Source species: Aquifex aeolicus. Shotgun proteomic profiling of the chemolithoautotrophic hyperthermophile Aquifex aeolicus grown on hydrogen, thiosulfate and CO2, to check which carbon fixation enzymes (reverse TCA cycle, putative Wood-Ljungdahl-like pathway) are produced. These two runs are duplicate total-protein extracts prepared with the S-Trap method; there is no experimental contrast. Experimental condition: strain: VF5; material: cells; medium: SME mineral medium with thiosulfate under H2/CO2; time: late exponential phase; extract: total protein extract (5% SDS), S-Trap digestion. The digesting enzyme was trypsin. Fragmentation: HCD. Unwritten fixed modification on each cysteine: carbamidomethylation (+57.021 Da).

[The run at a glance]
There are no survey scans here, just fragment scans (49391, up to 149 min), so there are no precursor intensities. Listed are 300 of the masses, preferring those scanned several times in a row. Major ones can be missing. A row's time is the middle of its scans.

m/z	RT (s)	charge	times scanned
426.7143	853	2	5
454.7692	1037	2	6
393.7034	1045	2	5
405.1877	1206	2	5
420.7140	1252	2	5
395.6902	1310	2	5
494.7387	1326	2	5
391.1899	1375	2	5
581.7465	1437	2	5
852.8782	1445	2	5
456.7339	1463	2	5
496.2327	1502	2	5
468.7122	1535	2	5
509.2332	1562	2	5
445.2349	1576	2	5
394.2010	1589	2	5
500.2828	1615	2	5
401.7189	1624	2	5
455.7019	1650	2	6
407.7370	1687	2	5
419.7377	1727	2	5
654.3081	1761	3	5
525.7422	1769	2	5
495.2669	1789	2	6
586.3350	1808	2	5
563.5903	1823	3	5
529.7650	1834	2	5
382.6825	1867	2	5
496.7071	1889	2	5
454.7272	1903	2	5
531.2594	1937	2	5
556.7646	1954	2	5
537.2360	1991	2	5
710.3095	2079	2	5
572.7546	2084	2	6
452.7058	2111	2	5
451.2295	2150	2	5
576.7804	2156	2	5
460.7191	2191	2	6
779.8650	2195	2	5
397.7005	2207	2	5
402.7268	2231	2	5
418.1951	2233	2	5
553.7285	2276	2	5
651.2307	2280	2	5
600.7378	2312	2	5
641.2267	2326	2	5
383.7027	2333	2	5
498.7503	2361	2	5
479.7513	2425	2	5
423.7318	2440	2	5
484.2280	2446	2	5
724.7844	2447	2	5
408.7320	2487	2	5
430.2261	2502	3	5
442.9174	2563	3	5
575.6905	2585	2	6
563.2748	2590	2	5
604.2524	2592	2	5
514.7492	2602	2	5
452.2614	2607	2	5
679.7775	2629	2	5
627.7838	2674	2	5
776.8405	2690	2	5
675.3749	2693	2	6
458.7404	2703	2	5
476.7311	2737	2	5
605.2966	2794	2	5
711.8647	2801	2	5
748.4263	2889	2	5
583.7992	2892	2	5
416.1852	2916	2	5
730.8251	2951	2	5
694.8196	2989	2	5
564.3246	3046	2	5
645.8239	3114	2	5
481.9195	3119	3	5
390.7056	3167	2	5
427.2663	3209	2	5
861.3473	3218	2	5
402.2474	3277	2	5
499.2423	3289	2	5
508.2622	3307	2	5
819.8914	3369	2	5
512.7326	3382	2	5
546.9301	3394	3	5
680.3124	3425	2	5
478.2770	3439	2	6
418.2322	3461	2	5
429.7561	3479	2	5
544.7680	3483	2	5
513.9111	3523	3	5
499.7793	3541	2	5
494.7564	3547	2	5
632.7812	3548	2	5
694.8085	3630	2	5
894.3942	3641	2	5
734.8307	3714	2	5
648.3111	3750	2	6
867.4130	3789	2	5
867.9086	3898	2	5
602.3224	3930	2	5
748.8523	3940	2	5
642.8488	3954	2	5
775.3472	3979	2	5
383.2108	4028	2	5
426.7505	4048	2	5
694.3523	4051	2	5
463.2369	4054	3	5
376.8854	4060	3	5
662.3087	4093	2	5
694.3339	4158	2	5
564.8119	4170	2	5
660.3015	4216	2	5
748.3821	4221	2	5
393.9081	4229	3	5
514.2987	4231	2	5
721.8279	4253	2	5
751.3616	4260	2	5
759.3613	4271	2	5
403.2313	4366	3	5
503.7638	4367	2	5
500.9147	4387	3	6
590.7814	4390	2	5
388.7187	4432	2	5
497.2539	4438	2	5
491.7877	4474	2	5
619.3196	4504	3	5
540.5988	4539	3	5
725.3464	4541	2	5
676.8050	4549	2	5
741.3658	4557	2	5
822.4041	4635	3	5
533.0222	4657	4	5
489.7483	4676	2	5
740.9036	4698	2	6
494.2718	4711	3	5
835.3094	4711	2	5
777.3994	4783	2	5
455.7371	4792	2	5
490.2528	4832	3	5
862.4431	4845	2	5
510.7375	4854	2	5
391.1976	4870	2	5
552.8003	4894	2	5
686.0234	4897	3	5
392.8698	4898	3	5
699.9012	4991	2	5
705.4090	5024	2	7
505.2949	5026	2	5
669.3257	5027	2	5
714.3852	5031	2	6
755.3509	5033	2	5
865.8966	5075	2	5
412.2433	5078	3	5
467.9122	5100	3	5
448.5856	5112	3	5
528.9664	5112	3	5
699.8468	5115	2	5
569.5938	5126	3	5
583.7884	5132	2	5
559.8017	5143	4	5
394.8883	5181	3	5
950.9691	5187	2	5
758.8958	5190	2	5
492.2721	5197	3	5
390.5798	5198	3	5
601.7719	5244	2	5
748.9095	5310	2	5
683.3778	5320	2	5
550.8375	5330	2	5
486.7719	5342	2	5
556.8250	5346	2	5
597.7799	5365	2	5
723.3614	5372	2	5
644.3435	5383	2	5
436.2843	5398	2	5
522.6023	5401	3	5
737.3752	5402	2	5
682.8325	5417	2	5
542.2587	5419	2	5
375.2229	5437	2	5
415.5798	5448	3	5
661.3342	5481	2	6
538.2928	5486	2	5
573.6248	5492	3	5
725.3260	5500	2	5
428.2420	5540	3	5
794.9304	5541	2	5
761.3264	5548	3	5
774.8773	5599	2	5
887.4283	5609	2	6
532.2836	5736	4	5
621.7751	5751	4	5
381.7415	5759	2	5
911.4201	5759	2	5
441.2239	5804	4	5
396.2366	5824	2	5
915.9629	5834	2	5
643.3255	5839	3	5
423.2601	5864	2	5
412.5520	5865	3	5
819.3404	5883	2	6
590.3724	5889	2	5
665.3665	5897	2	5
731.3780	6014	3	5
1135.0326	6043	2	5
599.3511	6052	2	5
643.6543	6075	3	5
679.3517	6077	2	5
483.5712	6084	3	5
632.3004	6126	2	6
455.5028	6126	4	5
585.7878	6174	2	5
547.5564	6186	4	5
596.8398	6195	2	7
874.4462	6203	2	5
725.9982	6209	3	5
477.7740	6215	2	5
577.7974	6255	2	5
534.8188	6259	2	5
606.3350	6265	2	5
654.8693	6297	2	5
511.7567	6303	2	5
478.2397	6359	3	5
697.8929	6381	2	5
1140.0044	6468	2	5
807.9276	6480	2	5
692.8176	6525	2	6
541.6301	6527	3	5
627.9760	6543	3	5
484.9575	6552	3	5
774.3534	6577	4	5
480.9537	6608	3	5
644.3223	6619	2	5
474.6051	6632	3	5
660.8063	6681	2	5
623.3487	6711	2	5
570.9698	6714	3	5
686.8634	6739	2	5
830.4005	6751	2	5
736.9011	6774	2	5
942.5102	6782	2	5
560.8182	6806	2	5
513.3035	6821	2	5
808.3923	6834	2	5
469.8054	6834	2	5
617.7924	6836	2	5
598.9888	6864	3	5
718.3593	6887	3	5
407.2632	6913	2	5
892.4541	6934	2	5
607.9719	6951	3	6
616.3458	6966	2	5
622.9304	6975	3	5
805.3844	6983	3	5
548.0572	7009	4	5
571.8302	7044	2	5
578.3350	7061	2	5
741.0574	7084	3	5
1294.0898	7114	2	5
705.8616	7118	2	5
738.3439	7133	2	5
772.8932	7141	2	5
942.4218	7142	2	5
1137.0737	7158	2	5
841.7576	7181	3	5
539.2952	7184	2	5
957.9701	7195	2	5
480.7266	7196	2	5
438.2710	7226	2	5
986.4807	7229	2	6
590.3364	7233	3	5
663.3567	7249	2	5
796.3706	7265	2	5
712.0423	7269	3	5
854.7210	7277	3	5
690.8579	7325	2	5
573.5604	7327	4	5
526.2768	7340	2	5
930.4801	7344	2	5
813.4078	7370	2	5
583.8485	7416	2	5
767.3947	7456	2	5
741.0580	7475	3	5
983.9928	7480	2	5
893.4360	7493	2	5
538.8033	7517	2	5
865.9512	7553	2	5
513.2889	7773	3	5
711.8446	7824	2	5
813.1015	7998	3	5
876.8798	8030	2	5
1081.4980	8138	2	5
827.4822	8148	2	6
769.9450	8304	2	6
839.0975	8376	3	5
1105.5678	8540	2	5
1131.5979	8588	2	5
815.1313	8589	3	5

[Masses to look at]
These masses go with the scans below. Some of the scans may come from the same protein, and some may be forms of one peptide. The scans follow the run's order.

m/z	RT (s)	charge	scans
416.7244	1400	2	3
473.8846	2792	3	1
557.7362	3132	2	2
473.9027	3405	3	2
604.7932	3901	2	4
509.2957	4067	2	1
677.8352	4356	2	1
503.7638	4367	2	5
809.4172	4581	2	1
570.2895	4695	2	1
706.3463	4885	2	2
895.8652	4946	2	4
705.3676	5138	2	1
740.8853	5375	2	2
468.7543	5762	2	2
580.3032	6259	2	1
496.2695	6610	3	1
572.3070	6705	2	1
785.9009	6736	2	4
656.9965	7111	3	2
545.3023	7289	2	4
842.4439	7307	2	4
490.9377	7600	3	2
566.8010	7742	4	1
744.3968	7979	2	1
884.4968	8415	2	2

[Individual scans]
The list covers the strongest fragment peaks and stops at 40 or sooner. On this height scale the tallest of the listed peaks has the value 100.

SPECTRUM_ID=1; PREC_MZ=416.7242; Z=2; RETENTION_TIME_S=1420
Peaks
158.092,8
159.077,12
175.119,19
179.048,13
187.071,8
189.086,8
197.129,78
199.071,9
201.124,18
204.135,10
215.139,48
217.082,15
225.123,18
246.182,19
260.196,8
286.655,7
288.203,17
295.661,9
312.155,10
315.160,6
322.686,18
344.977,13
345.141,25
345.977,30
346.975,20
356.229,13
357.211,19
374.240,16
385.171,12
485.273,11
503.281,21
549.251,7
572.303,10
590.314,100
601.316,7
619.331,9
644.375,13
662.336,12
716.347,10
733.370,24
ID: ELSEQVK (prob. 0.85); alternatively something else (prob. 0.15)
From: 33 kDa chaperonin (hslO, O67810)
Identified fragments:
m/z 590.314: y5
m/z 215.139: a2
m/z 345.141: internal SEQ
m/z 503.281: y4
m/z 246.182: y2
m/z 357.211: y3-17
m/z 225.123: b2-18
m/z 374.240: y3
m/z 356.229: y3-18
m/z 485.273: y4-18
m/z 312.155: b3-18
m/z 572.303: y5-18
m/z 295.661: y5^2
m/z 286.655: y5-18^2

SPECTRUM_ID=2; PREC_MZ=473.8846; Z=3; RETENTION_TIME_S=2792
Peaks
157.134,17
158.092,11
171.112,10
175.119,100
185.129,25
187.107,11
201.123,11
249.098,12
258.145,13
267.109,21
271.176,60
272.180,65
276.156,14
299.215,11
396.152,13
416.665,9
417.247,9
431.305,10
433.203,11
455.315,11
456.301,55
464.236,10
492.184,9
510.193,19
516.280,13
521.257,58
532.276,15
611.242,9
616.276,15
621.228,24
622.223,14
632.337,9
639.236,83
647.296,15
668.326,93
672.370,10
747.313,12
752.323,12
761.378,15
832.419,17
ID: EHENEIFGSTEK (prob. 0.99)
From: CRISPR type III-associated protein domain-containing protein (aq_382, O66703)
Identified fragments:
m/z 668.326: y6
m/z 639.236: b5
m/z 521.257: y5
m/z 621.228: b5-18
m/z 267.109: b2
m/z 510.193: b4
m/z 276.156: y2
m/z 396.152: b3
m/z 258.145: y2-18
m/z 752.323: b6
m/z 249.098: b2-18
m/z 464.236: y4
m/z 611.242: a5
m/z 492.184: b4-18

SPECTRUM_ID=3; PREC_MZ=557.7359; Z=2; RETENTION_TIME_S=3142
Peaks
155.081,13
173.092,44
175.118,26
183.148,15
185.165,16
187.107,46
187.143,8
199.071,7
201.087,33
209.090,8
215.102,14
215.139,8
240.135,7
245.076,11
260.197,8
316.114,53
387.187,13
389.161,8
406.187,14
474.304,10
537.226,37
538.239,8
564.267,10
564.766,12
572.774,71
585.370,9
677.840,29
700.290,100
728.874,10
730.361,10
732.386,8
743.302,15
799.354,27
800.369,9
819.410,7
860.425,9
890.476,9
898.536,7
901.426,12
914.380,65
ID: not identified

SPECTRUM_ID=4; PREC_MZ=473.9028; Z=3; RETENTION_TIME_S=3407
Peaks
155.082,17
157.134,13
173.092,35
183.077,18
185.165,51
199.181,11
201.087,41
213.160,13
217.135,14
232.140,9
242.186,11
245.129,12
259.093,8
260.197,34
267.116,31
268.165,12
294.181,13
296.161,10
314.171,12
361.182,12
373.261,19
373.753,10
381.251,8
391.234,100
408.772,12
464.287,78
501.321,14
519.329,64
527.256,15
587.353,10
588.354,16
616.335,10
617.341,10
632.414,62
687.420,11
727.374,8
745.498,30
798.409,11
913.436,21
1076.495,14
ID: VIMYDATVHENK (prob. 0.90)
From: Uncharacterized protein aq_2164 (aq_2164, O67915)
Identified fragments:
m/z 185.165: a2
m/z 913.436: y8
m/z 527.256: y4
m/z 1076.495: y9
m/z 213.160: b2
m/z 798.409: y7
m/z 727.374: y6

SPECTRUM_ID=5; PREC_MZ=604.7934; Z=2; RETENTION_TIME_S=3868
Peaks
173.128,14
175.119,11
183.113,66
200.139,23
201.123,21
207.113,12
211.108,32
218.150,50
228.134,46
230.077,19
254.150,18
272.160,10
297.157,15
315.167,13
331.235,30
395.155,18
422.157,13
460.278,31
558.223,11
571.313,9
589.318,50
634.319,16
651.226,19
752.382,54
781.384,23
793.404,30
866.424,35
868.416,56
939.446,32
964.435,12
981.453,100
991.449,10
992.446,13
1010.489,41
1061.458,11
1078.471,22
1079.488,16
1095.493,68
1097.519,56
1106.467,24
ID: LNDNYEEIAK (prob. 0.99)
From: Uncharacterized protein aq_2164 (aq_2164, O67915)
Identified fragments:
m/z 981.453: y8
m/z 1095.493: y9
m/z 752.382: y6
m/z 589.318: y5
m/z 218.150: y2
m/z 228.134: b2
m/z 866.424: y7
m/z 211.108: b2-17
m/z 460.278: y4
m/z 331.235: y3
m/z 200.139: a2
m/z 1078.471: y9-17
m/z 201.123: y2-17
m/z 230.077: internal ND
m/z 315.167: a3
m/z 422.157: internal YEE
m/z 964.435: y8-17
m/z 571.313: y5-18

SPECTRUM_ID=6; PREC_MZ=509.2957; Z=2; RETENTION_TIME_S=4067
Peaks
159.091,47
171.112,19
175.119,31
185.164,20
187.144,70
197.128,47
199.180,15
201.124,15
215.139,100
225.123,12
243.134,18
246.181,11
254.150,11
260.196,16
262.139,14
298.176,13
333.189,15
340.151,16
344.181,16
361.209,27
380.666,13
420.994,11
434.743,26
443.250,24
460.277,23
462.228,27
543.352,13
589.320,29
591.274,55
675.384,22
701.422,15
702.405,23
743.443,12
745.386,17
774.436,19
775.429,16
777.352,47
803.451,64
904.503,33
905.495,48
ID: ITTIEVVDK (prob. 0.99)
From: Uncharacterized protein aq_1176 (aq_1176, O67237)
Identified fragments:
m/z 215.139: b2
m/z 187.144: a2
m/z 803.451: y7
m/z 197.128: b2-18
m/z 904.503: y8
m/z 589.320: y5
m/z 361.209: y3
m/z 443.250: y4-17
m/z 702.405: y6
m/z 460.277: y4
m/z 344.181: y3-17
m/z 262.139: y2
m/z 298.176: b3-18
Likely also present: ELWEETGR (2+), giving y1 175.119, b2 243.134, y3 333.189, y4 462.228, y5 591.274, y6 777.352

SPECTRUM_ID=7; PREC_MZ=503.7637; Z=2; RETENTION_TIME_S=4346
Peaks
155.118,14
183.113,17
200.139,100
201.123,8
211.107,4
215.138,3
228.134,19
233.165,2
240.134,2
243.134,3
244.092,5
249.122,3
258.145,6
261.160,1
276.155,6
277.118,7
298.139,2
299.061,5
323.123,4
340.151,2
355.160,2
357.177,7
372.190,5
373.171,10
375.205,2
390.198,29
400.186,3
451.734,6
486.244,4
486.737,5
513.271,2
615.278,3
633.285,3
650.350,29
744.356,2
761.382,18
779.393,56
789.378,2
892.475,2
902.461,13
ID: no peptide assigned

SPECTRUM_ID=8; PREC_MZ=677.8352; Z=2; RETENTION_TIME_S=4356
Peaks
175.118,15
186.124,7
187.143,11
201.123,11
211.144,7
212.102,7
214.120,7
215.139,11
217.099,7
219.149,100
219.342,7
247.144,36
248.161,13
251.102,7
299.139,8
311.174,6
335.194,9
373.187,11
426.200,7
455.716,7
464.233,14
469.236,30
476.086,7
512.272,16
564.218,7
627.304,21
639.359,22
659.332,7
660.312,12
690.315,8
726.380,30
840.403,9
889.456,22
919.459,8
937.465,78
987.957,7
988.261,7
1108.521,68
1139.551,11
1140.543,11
ID: FVGNPNVDTYTK (prob. 0.99)
From: 33 kDa chaperonin (hslO, O67810)
Identified fragments:
m/z 219.149: a2
m/z 937.465: y8
m/z 1108.521: y10
m/z 247.144: b2
m/z 469.236: y8^2
m/z 627.304: y5
m/z 512.272: y4
m/z 248.161: y2
m/z 840.403: y7
m/z 919.459: y8-18
m/z 214.120: internal NV
m/z 212.102: internal NP
m/z 186.124: internal NV-28
m/z 426.200: internal PNVD
m/z 311.174: internal PNV

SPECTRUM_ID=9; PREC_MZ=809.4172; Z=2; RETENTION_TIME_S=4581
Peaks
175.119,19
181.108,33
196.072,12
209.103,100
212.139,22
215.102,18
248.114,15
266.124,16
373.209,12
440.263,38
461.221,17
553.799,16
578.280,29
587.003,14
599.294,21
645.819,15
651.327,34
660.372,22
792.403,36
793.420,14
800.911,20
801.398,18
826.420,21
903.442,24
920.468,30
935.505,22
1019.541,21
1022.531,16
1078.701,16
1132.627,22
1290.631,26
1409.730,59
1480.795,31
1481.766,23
ID: HAGGYLVQTLGGTSEK (prob. 0.90)
From: 33 kDa chaperonin (hslO, O67810)
Identified fragments:
m/z 209.103: b2
m/z 1409.730: y14
m/z 792.403: y8
m/z 181.108: a2
m/z 920.468: y9
m/z 578.280: y6
m/z 903.442: y9-17
m/z 1132.627: y11
m/z 826.420: b8
m/z 1019.541: y10
m/z 599.294: b6
m/z 266.124: b3
m/z 248.114: b3-18

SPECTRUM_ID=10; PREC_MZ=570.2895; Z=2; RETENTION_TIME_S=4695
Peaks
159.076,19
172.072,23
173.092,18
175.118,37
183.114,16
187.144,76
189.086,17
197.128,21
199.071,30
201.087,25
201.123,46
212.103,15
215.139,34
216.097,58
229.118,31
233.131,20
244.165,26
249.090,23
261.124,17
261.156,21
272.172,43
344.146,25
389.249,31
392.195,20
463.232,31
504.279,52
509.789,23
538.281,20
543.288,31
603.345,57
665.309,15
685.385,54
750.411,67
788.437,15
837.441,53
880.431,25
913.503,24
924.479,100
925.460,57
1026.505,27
ID: LTDAYLAMNK (prob. 0.98)
From: CRISPR type III-associated protein domain-containing protein (aq_382, O66703)
Identified fragments:
m/z 187.144: a2
m/z 215.139: b2
m/z 463.232: y4
m/z 1026.505: y9
m/z 261.156: y2
m/z 197.128: b2-18
m/z 392.195: y3

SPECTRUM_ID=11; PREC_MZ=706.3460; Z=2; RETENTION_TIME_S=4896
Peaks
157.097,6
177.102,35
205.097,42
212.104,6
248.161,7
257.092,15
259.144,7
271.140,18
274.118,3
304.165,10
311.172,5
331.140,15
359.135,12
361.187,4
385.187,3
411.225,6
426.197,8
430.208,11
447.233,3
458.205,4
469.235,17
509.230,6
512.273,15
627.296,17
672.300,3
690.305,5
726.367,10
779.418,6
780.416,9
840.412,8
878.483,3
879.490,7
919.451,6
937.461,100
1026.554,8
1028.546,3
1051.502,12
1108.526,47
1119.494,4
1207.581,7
Relative to scan 8, this peptide measures about 57.02 Da heavier. The peaks in common include that scan's y2, y4, y5, y7, y8, y8^2 and y10. Moved by the same mass: scan 8's b2 to 304.165 (b3 here).
ID: GFVGNPNVDTYTK (prob. 0.99)
From: 33 kDa chaperonin (hslO, O67810)
Identified fragments:
m/z 937.461: y8
m/z 1108.526: y10
m/z 205.097: b2
m/z 177.102: a2
m/z 271.140: internal VGN
m/z 627.296: y5
m/z 469.235: y8^2
m/z 512.273: y4
m/z 1051.502: y9
m/z 304.165: b3
m/z 726.367: y6
m/z 426.197: internal PNVD
m/z 840.412: y7
m/z 248.161: y2
m/z 919.451: y8-18
m/z 157.097: internal VG
m/z 212.104: internal NP
m/z 411.225: y3
m/z 311.172: internal PNV
m/z 690.305: internal PNVDTY
m/z 458.205: b5-17
m/z 361.187: b4

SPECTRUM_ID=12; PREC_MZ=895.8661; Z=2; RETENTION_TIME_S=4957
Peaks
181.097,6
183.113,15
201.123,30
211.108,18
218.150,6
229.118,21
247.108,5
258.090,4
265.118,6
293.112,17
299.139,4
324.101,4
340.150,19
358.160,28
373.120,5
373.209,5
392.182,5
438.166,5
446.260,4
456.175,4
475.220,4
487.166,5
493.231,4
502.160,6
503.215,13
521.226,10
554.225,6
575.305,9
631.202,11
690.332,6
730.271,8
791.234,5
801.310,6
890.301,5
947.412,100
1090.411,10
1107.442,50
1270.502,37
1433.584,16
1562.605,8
ID: EVEYYCPCDEEVAK (prob. 0.99)
From: 33 kDa chaperonin (hslO, O67810)
Identified fragments:
m/z 947.412: y8
m/z 1107.442: y9
m/z 1270.502: y10
m/z 201.123: a2
m/z 358.160: b3
m/z 229.118: b2
m/z 340.150: b3-18
m/z 211.108: b2-18
m/z 293.112: internal EY
m/z 503.215: b4-18
m/z 631.202: internal PCDEE
m/z 521.226: b4
m/z 1090.411: y9-17
m/z 575.305: y5
m/z 730.271: internal PCDEEV
m/z 1562.605: y12
m/z 554.225: y9^2
m/z 502.160: internal PCDE
m/z 265.118: internal EY-28
m/z 218.150: y2
m/z 690.332: y6
m/z 373.120: internal PCD
m/z 438.166: internal EYY-18
m/z 392.182: internal VEY
m/z 487.166: internal YYC
m/z 493.231: a4
m/z 324.101: internal YC
m/z 446.260: y4
m/z 258.090: internal CP
m/z 456.175: internal EYY

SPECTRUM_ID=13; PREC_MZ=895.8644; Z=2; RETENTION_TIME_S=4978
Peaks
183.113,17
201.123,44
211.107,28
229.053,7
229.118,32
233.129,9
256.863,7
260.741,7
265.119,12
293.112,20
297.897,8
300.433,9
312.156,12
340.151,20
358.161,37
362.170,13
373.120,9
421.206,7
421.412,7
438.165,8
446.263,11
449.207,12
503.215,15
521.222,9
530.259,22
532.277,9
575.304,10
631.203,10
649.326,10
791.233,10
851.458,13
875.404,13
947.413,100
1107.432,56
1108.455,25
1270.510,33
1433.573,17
The same precursor as scan 12 and at about the same time. The peaks in common include that scan's b2, b3, b4, y4, y5, y8 and y10.
ID: EVEYYCPCDEEVAK (prob. 0.99)
From: 33 kDa chaperonin (hslO, O67810)
Identified fragments:
m/z 947.413: y8
m/z 201.123: a2
m/z 358.161: b3
m/z 1270.510: y10
m/z 229.118: b2
m/z 211.107: b2-18
m/z 340.151: b3-18
m/z 293.112: internal EY
m/z 1433.573: y11
m/z 503.215: b4-18
m/z 265.119: internal EY-28
m/z 446.263: y4
m/z 631.203: internal PCDEE
m/z 575.304: y5
m/z 373.120: internal PCD
m/z 521.222: b4

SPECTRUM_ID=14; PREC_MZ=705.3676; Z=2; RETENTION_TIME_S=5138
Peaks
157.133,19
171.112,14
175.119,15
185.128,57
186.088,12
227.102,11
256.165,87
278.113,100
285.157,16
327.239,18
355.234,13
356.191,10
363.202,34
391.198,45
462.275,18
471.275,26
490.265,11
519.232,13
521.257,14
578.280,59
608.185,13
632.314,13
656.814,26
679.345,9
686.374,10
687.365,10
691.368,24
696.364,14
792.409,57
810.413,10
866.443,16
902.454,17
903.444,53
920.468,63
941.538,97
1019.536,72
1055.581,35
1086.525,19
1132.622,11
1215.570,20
Compared with scan 9, the neutral mass is about 208.10 Da lighter. Recurring here: scan 9's y6, y8, y9, y10 and y11. Moved by the same mass: that scan's b6 to 391.198 (b4 here).
ID: GGYLVQTLGGTSEK (prob. 0.99)
From: 33 kDa chaperonin (hslO, O67810)
Identified fragments:
m/z 278.113: b3
m/z 1019.536: y10
m/z 920.468: y9
m/z 578.280: y6
m/z 792.409: y8
m/z 903.444: y9-17
m/z 391.198: b4
m/z 363.202: a4
m/z 691.368: y7
m/z 902.454: y9-18
m/z 171.112: internal LG
m/z 696.364: precursor-18^2
m/z 521.257: y5
m/z 490.265: b5
m/z 1132.622: y11

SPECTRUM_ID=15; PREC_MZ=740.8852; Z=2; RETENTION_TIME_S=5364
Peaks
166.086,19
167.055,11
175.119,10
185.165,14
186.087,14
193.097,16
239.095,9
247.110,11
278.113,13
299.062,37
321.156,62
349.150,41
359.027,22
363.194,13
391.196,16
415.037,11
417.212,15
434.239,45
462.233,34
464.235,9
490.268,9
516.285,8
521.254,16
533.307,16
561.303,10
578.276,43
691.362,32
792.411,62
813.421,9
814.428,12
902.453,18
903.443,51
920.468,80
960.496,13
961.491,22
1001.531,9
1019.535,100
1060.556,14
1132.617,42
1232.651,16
Against scan 14, this peptide measures about 71.04 Da heavier. Shared peaks include that scan's y5, y6, y7, y8, y9, y10 and y11. Shifted by that mass: scan 14's b3 to 349.150 (b4 here), b4 to 462.233 (b5 here), b5 to 561.303 (b6 here).
ID: AGGYLVQTLGGTSEK (prob. 0.99)
From: 33 kDa chaperonin (hslO, O67810)
Identified fragments:
m/z 1019.535: y10
m/z 920.468: y9
m/z 321.156: a4
m/z 792.411: y8
m/z 903.443: y9-17
m/z 434.239: a5
m/z 578.276: y6
m/z 1132.617: y11
m/z 349.150: b4
m/z 462.233: b5
m/z 691.362: y7
m/z 902.453: y9-18
m/z 533.307: a6
m/z 521.254: y5
m/z 391.196: internal GGYL
m/z 186.087: b3
m/z 278.113: internal GGY
m/z 561.303: b6
m/z 1001.531: y10-18
m/z 464.235: y4

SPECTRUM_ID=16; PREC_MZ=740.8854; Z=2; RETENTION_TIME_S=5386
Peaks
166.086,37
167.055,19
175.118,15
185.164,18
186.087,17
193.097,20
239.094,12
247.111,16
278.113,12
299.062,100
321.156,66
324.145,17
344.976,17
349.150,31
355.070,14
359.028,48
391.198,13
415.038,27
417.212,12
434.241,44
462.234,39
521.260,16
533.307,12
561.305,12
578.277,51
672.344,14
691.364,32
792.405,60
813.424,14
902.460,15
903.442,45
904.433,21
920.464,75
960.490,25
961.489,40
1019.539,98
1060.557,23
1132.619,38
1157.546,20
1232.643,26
Same precursor as scan 15 and at about the same time. Recurring here: that scan's b6, y5, y6, y7, y8, y9, y10 and y11.
ID: AGGYLVQTLGGTSEK (prob. 0.99)
From: 33 kDa chaperonin (hslO, O67810)
Identified fragments:
m/z 1019.539: y10
m/z 920.464: y9
m/z 321.156: a4
m/z 792.405: y8
m/z 578.277: y6
m/z 903.442: y9-17
m/z 434.241: a5
m/z 462.234: b5
m/z 1132.619: y11
m/z 691.364: y7
m/z 349.150: b4
m/z 186.087: b3
m/z 521.260: y5
m/z 902.460: y9-18
m/z 672.344: b7-17
m/z 391.198: internal GGYL
m/z 278.113: internal GGY
m/z 533.307: a6
m/z 561.305: b6

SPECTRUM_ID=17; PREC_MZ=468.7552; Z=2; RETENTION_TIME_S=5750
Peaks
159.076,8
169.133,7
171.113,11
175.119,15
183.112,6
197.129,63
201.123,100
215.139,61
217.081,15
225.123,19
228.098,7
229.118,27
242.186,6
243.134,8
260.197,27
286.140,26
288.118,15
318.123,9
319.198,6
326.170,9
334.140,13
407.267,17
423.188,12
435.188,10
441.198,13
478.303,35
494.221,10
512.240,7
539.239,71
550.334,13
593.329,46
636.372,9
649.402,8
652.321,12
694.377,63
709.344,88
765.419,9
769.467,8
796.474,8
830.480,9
ID: ELTDAFLK (prob. 0.98)
From: Uncharacterized protein aq_2164 (aq_2164, O67915)
Identified fragments:
m/z 694.377: y6
m/z 215.139: a2
m/z 593.329: y5
m/z 478.303: y4
m/z 260.197: y2
m/z 225.123: b2-18
m/z 407.267: y3
m/z 288.118: internal TDA
m/z 334.140: internal DAF
m/z 441.198: b4-18
m/z 435.188: internal TDAF
m/z 326.170: b3-18
m/z 243.134: b2
m/z 512.240: b5-18
m/z 242.186: y2-18

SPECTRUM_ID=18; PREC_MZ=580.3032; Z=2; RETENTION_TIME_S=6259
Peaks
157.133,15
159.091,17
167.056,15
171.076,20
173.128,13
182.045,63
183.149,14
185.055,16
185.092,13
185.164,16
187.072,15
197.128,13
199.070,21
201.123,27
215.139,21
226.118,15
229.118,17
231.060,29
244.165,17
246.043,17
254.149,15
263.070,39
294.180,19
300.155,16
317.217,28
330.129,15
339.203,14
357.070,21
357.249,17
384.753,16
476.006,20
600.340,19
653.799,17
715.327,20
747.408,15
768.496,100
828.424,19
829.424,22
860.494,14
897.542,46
ID: DM(+15.99)EPQLIGLK (prob. 0.90)
From: 33 kDa chaperonin (hslO, O67810)
Identified fragments:
m/z 768.496: y7
m/z 897.542: y8
m/z 263.070: b2
m/z 317.217: y3
m/z 199.070: b2-64
m/z 384.753: y7^2
m/z 339.203: internal PQL

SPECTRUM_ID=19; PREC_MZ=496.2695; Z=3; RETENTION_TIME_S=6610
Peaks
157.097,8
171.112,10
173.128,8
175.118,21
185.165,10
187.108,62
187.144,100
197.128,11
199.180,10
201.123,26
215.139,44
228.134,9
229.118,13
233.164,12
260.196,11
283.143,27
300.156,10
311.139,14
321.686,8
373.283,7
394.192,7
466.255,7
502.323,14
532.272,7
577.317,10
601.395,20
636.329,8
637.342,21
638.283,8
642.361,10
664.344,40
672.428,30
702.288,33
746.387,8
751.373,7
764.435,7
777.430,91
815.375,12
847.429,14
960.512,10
ID: GM(+15.99)RPEDIAVEILK (prob. 0.99)
From: 33 kDa chaperonin (hslO, O67810)
Identified fragments:
m/z 187.144: y3^2
m/z 702.288: b6
m/z 672.428: y6
m/z 601.395: y5
m/z 502.323: y4
m/z 815.375: b7
m/z 260.196: y2
m/z 300.156: internal DIA
m/z 751.373: b7-64
m/z 373.283: y3

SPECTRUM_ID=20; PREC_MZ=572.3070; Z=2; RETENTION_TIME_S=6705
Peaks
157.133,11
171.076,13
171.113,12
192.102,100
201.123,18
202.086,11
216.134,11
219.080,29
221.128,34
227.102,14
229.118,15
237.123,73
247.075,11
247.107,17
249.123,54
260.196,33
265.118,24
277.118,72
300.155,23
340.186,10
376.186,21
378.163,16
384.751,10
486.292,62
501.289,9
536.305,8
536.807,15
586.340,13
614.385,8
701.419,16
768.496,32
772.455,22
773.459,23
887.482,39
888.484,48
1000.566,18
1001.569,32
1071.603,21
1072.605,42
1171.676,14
Compared with scan 18, the neutral mass is about 15.99 Da lighter. The peaks in common include that scan's y7 and y7^2. Moved by the same mass: that scan's b2 to 247.075.
ID: DMEPQLIGLK (prob. 0.90)
From: 33 kDa chaperonin (hslO, O67810)
Identified fragments:
m/z 260.196: y2
m/z 768.496: y7
m/z 219.080: a2
m/z 247.075: b2
m/z 384.751: y7^2
Likely also present: YTFEVALDASKPEIK (3+), giving b2 265.118, y4 486.292, y5 614.385, y6 701.419, y7 772.455, y8 887.482, y9 1000.566, y10 1071.603

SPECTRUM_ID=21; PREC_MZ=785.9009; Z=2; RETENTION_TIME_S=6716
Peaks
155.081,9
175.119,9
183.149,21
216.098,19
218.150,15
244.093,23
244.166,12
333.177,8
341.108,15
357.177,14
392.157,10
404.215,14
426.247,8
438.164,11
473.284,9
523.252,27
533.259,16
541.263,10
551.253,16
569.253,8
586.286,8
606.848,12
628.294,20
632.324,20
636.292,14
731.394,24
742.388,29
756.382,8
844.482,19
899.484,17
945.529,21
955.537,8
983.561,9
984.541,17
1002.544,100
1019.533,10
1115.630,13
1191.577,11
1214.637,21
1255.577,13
ID: EGDGPIGTIVVEADAK (prob. 0.99)
From: 33 kDa chaperonin (hslO, O67810)
Identified fragments:
m/z 1002.544: y10
m/z 731.394: y7
m/z 945.529: y9
m/z 632.324: y6
m/z 844.482: y8
m/z 984.541: y10-18
m/z 533.259: y5
m/z 551.253: b6-18
m/z 341.108: b4-18
m/z 218.150: y2
m/z 404.215: y4
m/z 1115.630: y11
m/z 606.848: y12^2
m/z 438.164: b5-18
m/z 541.263: a6
m/z 155.081: internal GP
m/z 333.177: y3
m/z 569.253: b6

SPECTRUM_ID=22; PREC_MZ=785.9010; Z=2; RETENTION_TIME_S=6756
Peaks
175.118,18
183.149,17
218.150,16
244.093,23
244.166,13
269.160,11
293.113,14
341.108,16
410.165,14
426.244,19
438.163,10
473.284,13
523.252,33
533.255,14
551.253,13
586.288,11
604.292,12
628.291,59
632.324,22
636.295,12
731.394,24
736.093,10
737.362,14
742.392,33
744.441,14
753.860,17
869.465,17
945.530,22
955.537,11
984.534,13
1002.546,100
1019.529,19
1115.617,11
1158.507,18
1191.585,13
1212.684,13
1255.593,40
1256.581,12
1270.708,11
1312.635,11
The same precursor as scan 21. Recurring here: scan 21's y2, y5, y6, y7, y9, y10 and y11.
ID: EGDGPIGTIVVEADAK (prob. 0.99)
From: 33 kDa chaperonin (hslO, O67810)
Identified fragments:
m/z 1002.546: y10
m/z 731.394: y7
m/z 945.530: y9
m/z 632.324: y6
m/z 218.150: y2
m/z 341.108: b4-18
m/z 533.255: y5
m/z 1212.684: y12
m/z 984.534: y10-18
m/z 1115.617: y11
m/z 438.163: b5-18

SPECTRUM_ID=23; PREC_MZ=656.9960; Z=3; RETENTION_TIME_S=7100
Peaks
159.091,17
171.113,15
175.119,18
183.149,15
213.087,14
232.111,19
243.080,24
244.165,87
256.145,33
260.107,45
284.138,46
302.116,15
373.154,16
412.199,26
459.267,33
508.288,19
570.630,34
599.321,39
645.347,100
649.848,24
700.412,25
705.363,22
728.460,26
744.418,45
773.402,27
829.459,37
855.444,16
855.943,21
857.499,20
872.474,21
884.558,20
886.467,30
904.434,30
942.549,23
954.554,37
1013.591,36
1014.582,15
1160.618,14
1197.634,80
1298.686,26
ID: VCPWQTPDIVQHAVYR (prob. 0.99)
From: Uncharacterized protein aq_2164 (aq_2164, O67915)
Identified fragments:
m/z 645.347: y5
m/z 1197.634: y10
m/z 260.107: b2
m/z 599.321: y10^2
m/z 570.630: y14^3
m/z 773.402: y6
m/z 412.199: internal PWQ
m/z 1298.686: y11
m/z 649.848: y11^2
m/z 705.363: y12-17^2
m/z 855.943: y14^2 M+1
m/z 872.474: y7
m/z 232.111: a2
m/z 508.288: y4
m/z 175.119: y1
m/z 159.091: immonium W
m/z 855.444: y14^2

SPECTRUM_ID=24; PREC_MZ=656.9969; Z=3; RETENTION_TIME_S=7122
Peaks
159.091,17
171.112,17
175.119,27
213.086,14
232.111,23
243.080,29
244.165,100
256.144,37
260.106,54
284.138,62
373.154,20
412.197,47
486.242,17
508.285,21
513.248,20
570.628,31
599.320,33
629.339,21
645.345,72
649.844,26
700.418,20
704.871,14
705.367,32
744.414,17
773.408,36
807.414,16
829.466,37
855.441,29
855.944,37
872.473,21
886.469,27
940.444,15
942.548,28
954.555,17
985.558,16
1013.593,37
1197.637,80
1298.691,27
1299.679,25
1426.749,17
Same precursor as scan 23 and at about the same time. Shared peaks include that scan's y6, y7, y10, y10^2, y11, y11^2, y14^2 and y14^3.
ID: VCPWQTPDIVQHAVYR (prob. 0.99)
From: Uncharacterized protein aq_2164 (aq_2164, O67915)
Identified fragments:
m/z 1197.637: y10
m/z 645.345: y5
m/z 284.138: internal PW
m/z 260.106: b2
m/z 412.197: internal PWQ
m/z 256.144: internal PW-28
m/z 855.944: y14^2 M+1
m/z 773.408: y6
m/z 599.320: y10^2
m/z 705.367: y12-17^2
m/z 570.628: y14^3
m/z 855.441: y14^2
m/z 1298.691: y11
m/z 175.119: y1
m/z 649.844: y11^2
m/z 232.111: a2
m/z 872.473: y7
m/z 508.285: y4
m/z 513.248: internal PWQT
m/z 159.091: immonium W
m/z 171.112: internal AV
m/z 1426.749: y12
m/z 985.558: y8
m/z 213.086: internal PD
m/z 704.871: y12-18^2

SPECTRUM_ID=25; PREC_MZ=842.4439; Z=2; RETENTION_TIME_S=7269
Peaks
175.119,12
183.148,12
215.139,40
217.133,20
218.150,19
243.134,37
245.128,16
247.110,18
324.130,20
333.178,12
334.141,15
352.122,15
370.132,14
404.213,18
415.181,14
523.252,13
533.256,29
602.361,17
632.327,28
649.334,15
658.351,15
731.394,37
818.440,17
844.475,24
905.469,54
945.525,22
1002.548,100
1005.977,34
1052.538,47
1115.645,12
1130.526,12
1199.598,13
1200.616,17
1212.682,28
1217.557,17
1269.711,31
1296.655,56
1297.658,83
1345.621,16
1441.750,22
Relative to scan 22, this peptide measures about 113.09 Da heavier. The peaks in common include scan 22's y2, y5, y6, y7, y9, y10 and y12.
ID: IEGDGPIGTIVVEADAK (prob. 0.99)
From: 33 kDa chaperonin (hslO, O67810)
Identified fragments:
m/z 1002.548: y10
m/z 215.139: a2
m/z 731.394: y7
m/z 243.134: b2
m/z 1269.711: y13
m/z 533.256: y5
m/z 1212.682: y12
m/z 632.327: y6
m/z 844.475: y8
m/z 945.525: y9
m/z 1441.750: y15
m/z 218.150: y2
m/z 404.213: y4
m/z 415.181: b4
m/z 333.178: y3

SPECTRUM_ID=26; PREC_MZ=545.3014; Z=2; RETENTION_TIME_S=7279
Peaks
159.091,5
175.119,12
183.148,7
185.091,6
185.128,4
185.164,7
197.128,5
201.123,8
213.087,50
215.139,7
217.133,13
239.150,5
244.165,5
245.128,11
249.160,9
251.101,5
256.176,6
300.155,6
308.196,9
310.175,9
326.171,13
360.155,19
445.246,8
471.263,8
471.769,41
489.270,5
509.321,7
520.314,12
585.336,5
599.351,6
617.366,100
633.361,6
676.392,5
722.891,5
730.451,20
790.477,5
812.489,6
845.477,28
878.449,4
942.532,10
ID: unknown

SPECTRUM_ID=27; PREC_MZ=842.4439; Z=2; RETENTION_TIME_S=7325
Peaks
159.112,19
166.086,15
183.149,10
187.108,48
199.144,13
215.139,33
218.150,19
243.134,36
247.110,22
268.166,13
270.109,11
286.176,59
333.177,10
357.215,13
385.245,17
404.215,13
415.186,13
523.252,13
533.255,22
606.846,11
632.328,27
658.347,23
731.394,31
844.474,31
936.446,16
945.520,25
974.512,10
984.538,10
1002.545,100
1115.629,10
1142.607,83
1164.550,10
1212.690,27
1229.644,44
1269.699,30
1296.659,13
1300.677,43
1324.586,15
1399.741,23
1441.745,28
The same precursor as scan 25. The peaks in common include that scan's y6, y7, y8, y9, y10, y12, y13 and y15.
ID: IEGDGPIGTIVVEADAK (prob. 0.99)
From: 33 kDa chaperonin (hslO, O67810)
Identified fragments:
m/z 1002.545: y10
m/z 243.134: b2
m/z 215.139: a2
m/z 844.474: y8
m/z 731.394: y7
m/z 1269.699: y13
m/z 1441.745: y15
m/z 632.328: y6
m/z 1212.690: y12
m/z 945.520: y9
m/z 533.255: y5
m/z 218.150: y2
m/z 415.186: b4
m/z 404.215: y4
m/z 199.144: internal VV
m/z 268.166: internal GPI
m/z 606.846: y12^2
m/z 270.109: internal DGP
m/z 984.538: y10-18
m/z 333.177: y3
m/z 1115.629: y11
Likely also present: SVVVASPAYTSSYLLK (2+), giving b2 187.108, b3 286.176, b4 385.245, y10 1142.607, y11 1229.644, y12 1300.677, y13 1399.741

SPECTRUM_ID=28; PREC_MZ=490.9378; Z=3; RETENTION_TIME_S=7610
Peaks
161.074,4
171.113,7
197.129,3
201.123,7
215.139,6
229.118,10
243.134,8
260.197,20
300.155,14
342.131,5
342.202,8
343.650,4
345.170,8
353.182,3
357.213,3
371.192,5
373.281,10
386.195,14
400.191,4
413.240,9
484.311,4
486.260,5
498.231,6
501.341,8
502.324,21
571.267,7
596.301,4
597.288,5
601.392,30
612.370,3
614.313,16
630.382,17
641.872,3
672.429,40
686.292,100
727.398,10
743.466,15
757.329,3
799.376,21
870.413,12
Against scan 19, this peptide measures about 16.00 Da lighter. The peaks in common include that scan's y2, y3, y4, y5 and y6. Moved by the same mass: scan 19's b6 to 686.292, b7 to 799.376.
ID: GMRPEDIAVEILK (prob. 0.99)
From: 33 kDa chaperonin (hslO, O67810)
Identified fragments:
m/z 686.292: b6
m/z 672.429: y6
m/z 601.392: y5
m/z 502.324: y4
m/z 799.376: b7
m/z 260.197: y2
m/z 300.155: internal DIA
m/z 870.413: b8
m/z 373.281: y3
m/z 229.118: internal DI
m/z 413.240: internal IAVE
m/z 342.202: internal VEI
m/z 345.170: b3
m/z 243.134: internal EI
m/z 171.113: internal AV
m/z 571.267: b5
m/z 201.123: internal DI-28
m/z 498.231: internal RPED
m/z 215.139: internal EI-28
m/z 342.131: internal PED
m/z 400.191: b7^2
m/z 484.311: y4-18
m/z 161.074: a2
m/z 343.650: b6^2
m/z 641.872: y11^2
Likely also present: KDIEQILELQLK (3+), giving b3 357.213, b4 486.260, y4 501.341, b5 614.313, y5 630.382, b6 727.398, y6 743.466

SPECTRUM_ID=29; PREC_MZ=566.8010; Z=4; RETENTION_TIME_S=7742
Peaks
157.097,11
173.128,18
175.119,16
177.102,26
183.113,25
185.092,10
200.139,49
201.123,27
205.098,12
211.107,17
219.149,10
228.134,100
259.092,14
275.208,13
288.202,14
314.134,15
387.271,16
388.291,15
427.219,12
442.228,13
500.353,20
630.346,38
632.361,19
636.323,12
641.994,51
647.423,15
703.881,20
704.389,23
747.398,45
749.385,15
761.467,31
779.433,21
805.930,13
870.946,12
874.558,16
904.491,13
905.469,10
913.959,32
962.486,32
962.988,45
ID: no confident match

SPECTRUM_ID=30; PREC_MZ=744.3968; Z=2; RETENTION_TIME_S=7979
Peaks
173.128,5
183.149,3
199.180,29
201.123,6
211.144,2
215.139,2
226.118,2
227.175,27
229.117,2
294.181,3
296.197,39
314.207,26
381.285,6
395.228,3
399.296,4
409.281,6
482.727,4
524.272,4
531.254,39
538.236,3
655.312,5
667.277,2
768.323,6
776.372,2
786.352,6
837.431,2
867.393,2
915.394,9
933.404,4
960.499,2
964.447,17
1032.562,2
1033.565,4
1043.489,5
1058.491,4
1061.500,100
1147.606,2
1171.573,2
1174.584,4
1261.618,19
ID: ILSLPPVTEMMEK (prob. 0.99)
From: 33 kDa chaperonin (hslO, O67810)
Identified fragments:
m/z 1061.500: y9
m/z 531.254: y9^2
m/z 296.197: b3-18
m/z 199.180: a2
m/z 227.175: b2
m/z 314.207: b3
m/z 1261.618: y11
m/z 964.447: y8
m/z 768.323: y6
m/z 201.123: internal LS
m/z 409.281: b4-18
m/z 655.312: internal PPVTEM
m/z 1043.489: y9-18
m/z 173.128: internal LS-28
m/z 524.272: internal PPVTE
m/z 482.727: y8^2
m/z 1174.584: y10
m/z 294.181: internal PPV
m/z 538.236: y4
m/z 183.149: internal LP-28
m/z 395.228: internal SLPP
m/z 667.277: y5
m/z 211.144: internal LP
m/z 867.393: y7

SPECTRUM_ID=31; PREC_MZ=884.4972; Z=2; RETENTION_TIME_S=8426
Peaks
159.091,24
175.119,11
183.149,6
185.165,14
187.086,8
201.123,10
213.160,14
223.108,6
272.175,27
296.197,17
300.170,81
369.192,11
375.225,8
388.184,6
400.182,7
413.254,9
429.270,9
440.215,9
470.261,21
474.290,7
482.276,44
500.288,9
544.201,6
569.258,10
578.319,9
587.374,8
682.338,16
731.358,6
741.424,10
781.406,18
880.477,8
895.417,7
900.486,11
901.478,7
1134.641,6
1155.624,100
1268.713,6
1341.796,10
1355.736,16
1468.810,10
ID: LWISIPENVELVVEK (prob. 0.99)
From: Uncharacterized protein aq_2164 (aq_2164, O67915)
Identified fragments:
m/z 1155.624: y10
m/z 300.170: b2
m/z 482.276: b4-18
m/z 272.175: a2
m/z 159.091: immonium W
m/z 682.338: internal PENVEL
m/z 1355.736: y12
m/z 185.165: internal LV-28
m/z 213.160: internal LV
m/z 201.123: internal IS
m/z 569.258: internal PENVE
m/z 1468.810: y13
m/z 500.288: b4
m/z 413.254: b3
m/z 440.215: internal PENV
m/z 578.319: y10^2
m/z 587.374: y5
m/z 375.225: y3
m/z 474.290: y4
m/z 1268.713: y11

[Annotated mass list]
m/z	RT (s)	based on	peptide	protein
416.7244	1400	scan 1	ELSEQVK	hslO
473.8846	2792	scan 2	EHENEIFGSTEK	CRISPR type III-associated protein domain-containing protein (O66703)
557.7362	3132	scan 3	unknown	-
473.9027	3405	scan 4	VIMYDATVHENK	aq_2164
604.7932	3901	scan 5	LNDNYEEIAK	aq_2164
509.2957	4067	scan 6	ITTIEVVDK	aq_1176
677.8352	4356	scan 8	FVGNPNVDTYTK	hslO
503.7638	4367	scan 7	unknown	-
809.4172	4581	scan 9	HAGGYLVQTLGGTSEK	hslO
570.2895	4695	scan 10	LTDAYLAMNK	CRISPR type III-associated protein domain-containing protein (O66703)
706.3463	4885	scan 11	GFVGNPNVDTYTK	hslO
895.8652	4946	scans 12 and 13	EVEYYCPCDEEVAK	hslO
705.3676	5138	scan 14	GGYLVQTLGGTSEK	hslO
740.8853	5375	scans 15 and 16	AGGYLVQTLGGTSEK	hslO
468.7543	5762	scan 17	ELTDAFLK	aq_2164
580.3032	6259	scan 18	DM(+15.99)EPQLIGLK	hslO
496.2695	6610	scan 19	GM(+15.99)RPEDIAVEILK	hslO
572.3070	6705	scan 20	DMEPQLIGLK	hslO
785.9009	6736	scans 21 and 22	EGDGPIGTIVVEADAK	hslO
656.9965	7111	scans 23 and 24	VCPWQTPDIVQHAVYR	aq_2164
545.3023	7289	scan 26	unknown	-
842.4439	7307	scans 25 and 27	IEGDGPIGTIVVEADAK	hslO
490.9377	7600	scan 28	GMRPEDIAVEILK	hslO
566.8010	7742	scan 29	unknown	-
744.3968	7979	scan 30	ILSLPPVTEMMEK	hslO
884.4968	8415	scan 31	LWISIPENVELVVEK	aq_2164

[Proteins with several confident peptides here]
- Scans 1, 8, 9, 11, 12, 13, 14, 15, 16, 18, 19, 20, 21, 22, 25, 27, 28 and 30: 12 peptides of 33 kDa chaperonin (hslO, O67810). These scans cover residues 5-11, 88-104, 109-121, 195-210 and 219-268 of its 325 residues.
- Scans 2 and 10: 2 peptides of CRISPR type III-associated protein domain-containing protein (aq_382, O66703). These scans cover residues 58-69 and 83-92 of its 295 residues.
- Scans 4, 5, 17, 23, 24 and 31: 5 peptides of Uncharacterized protein aq_2164 (aq_2164, O67915). These scans cover residues 61-80, 109-124, 148-162 and 167-176 of its 189 residues.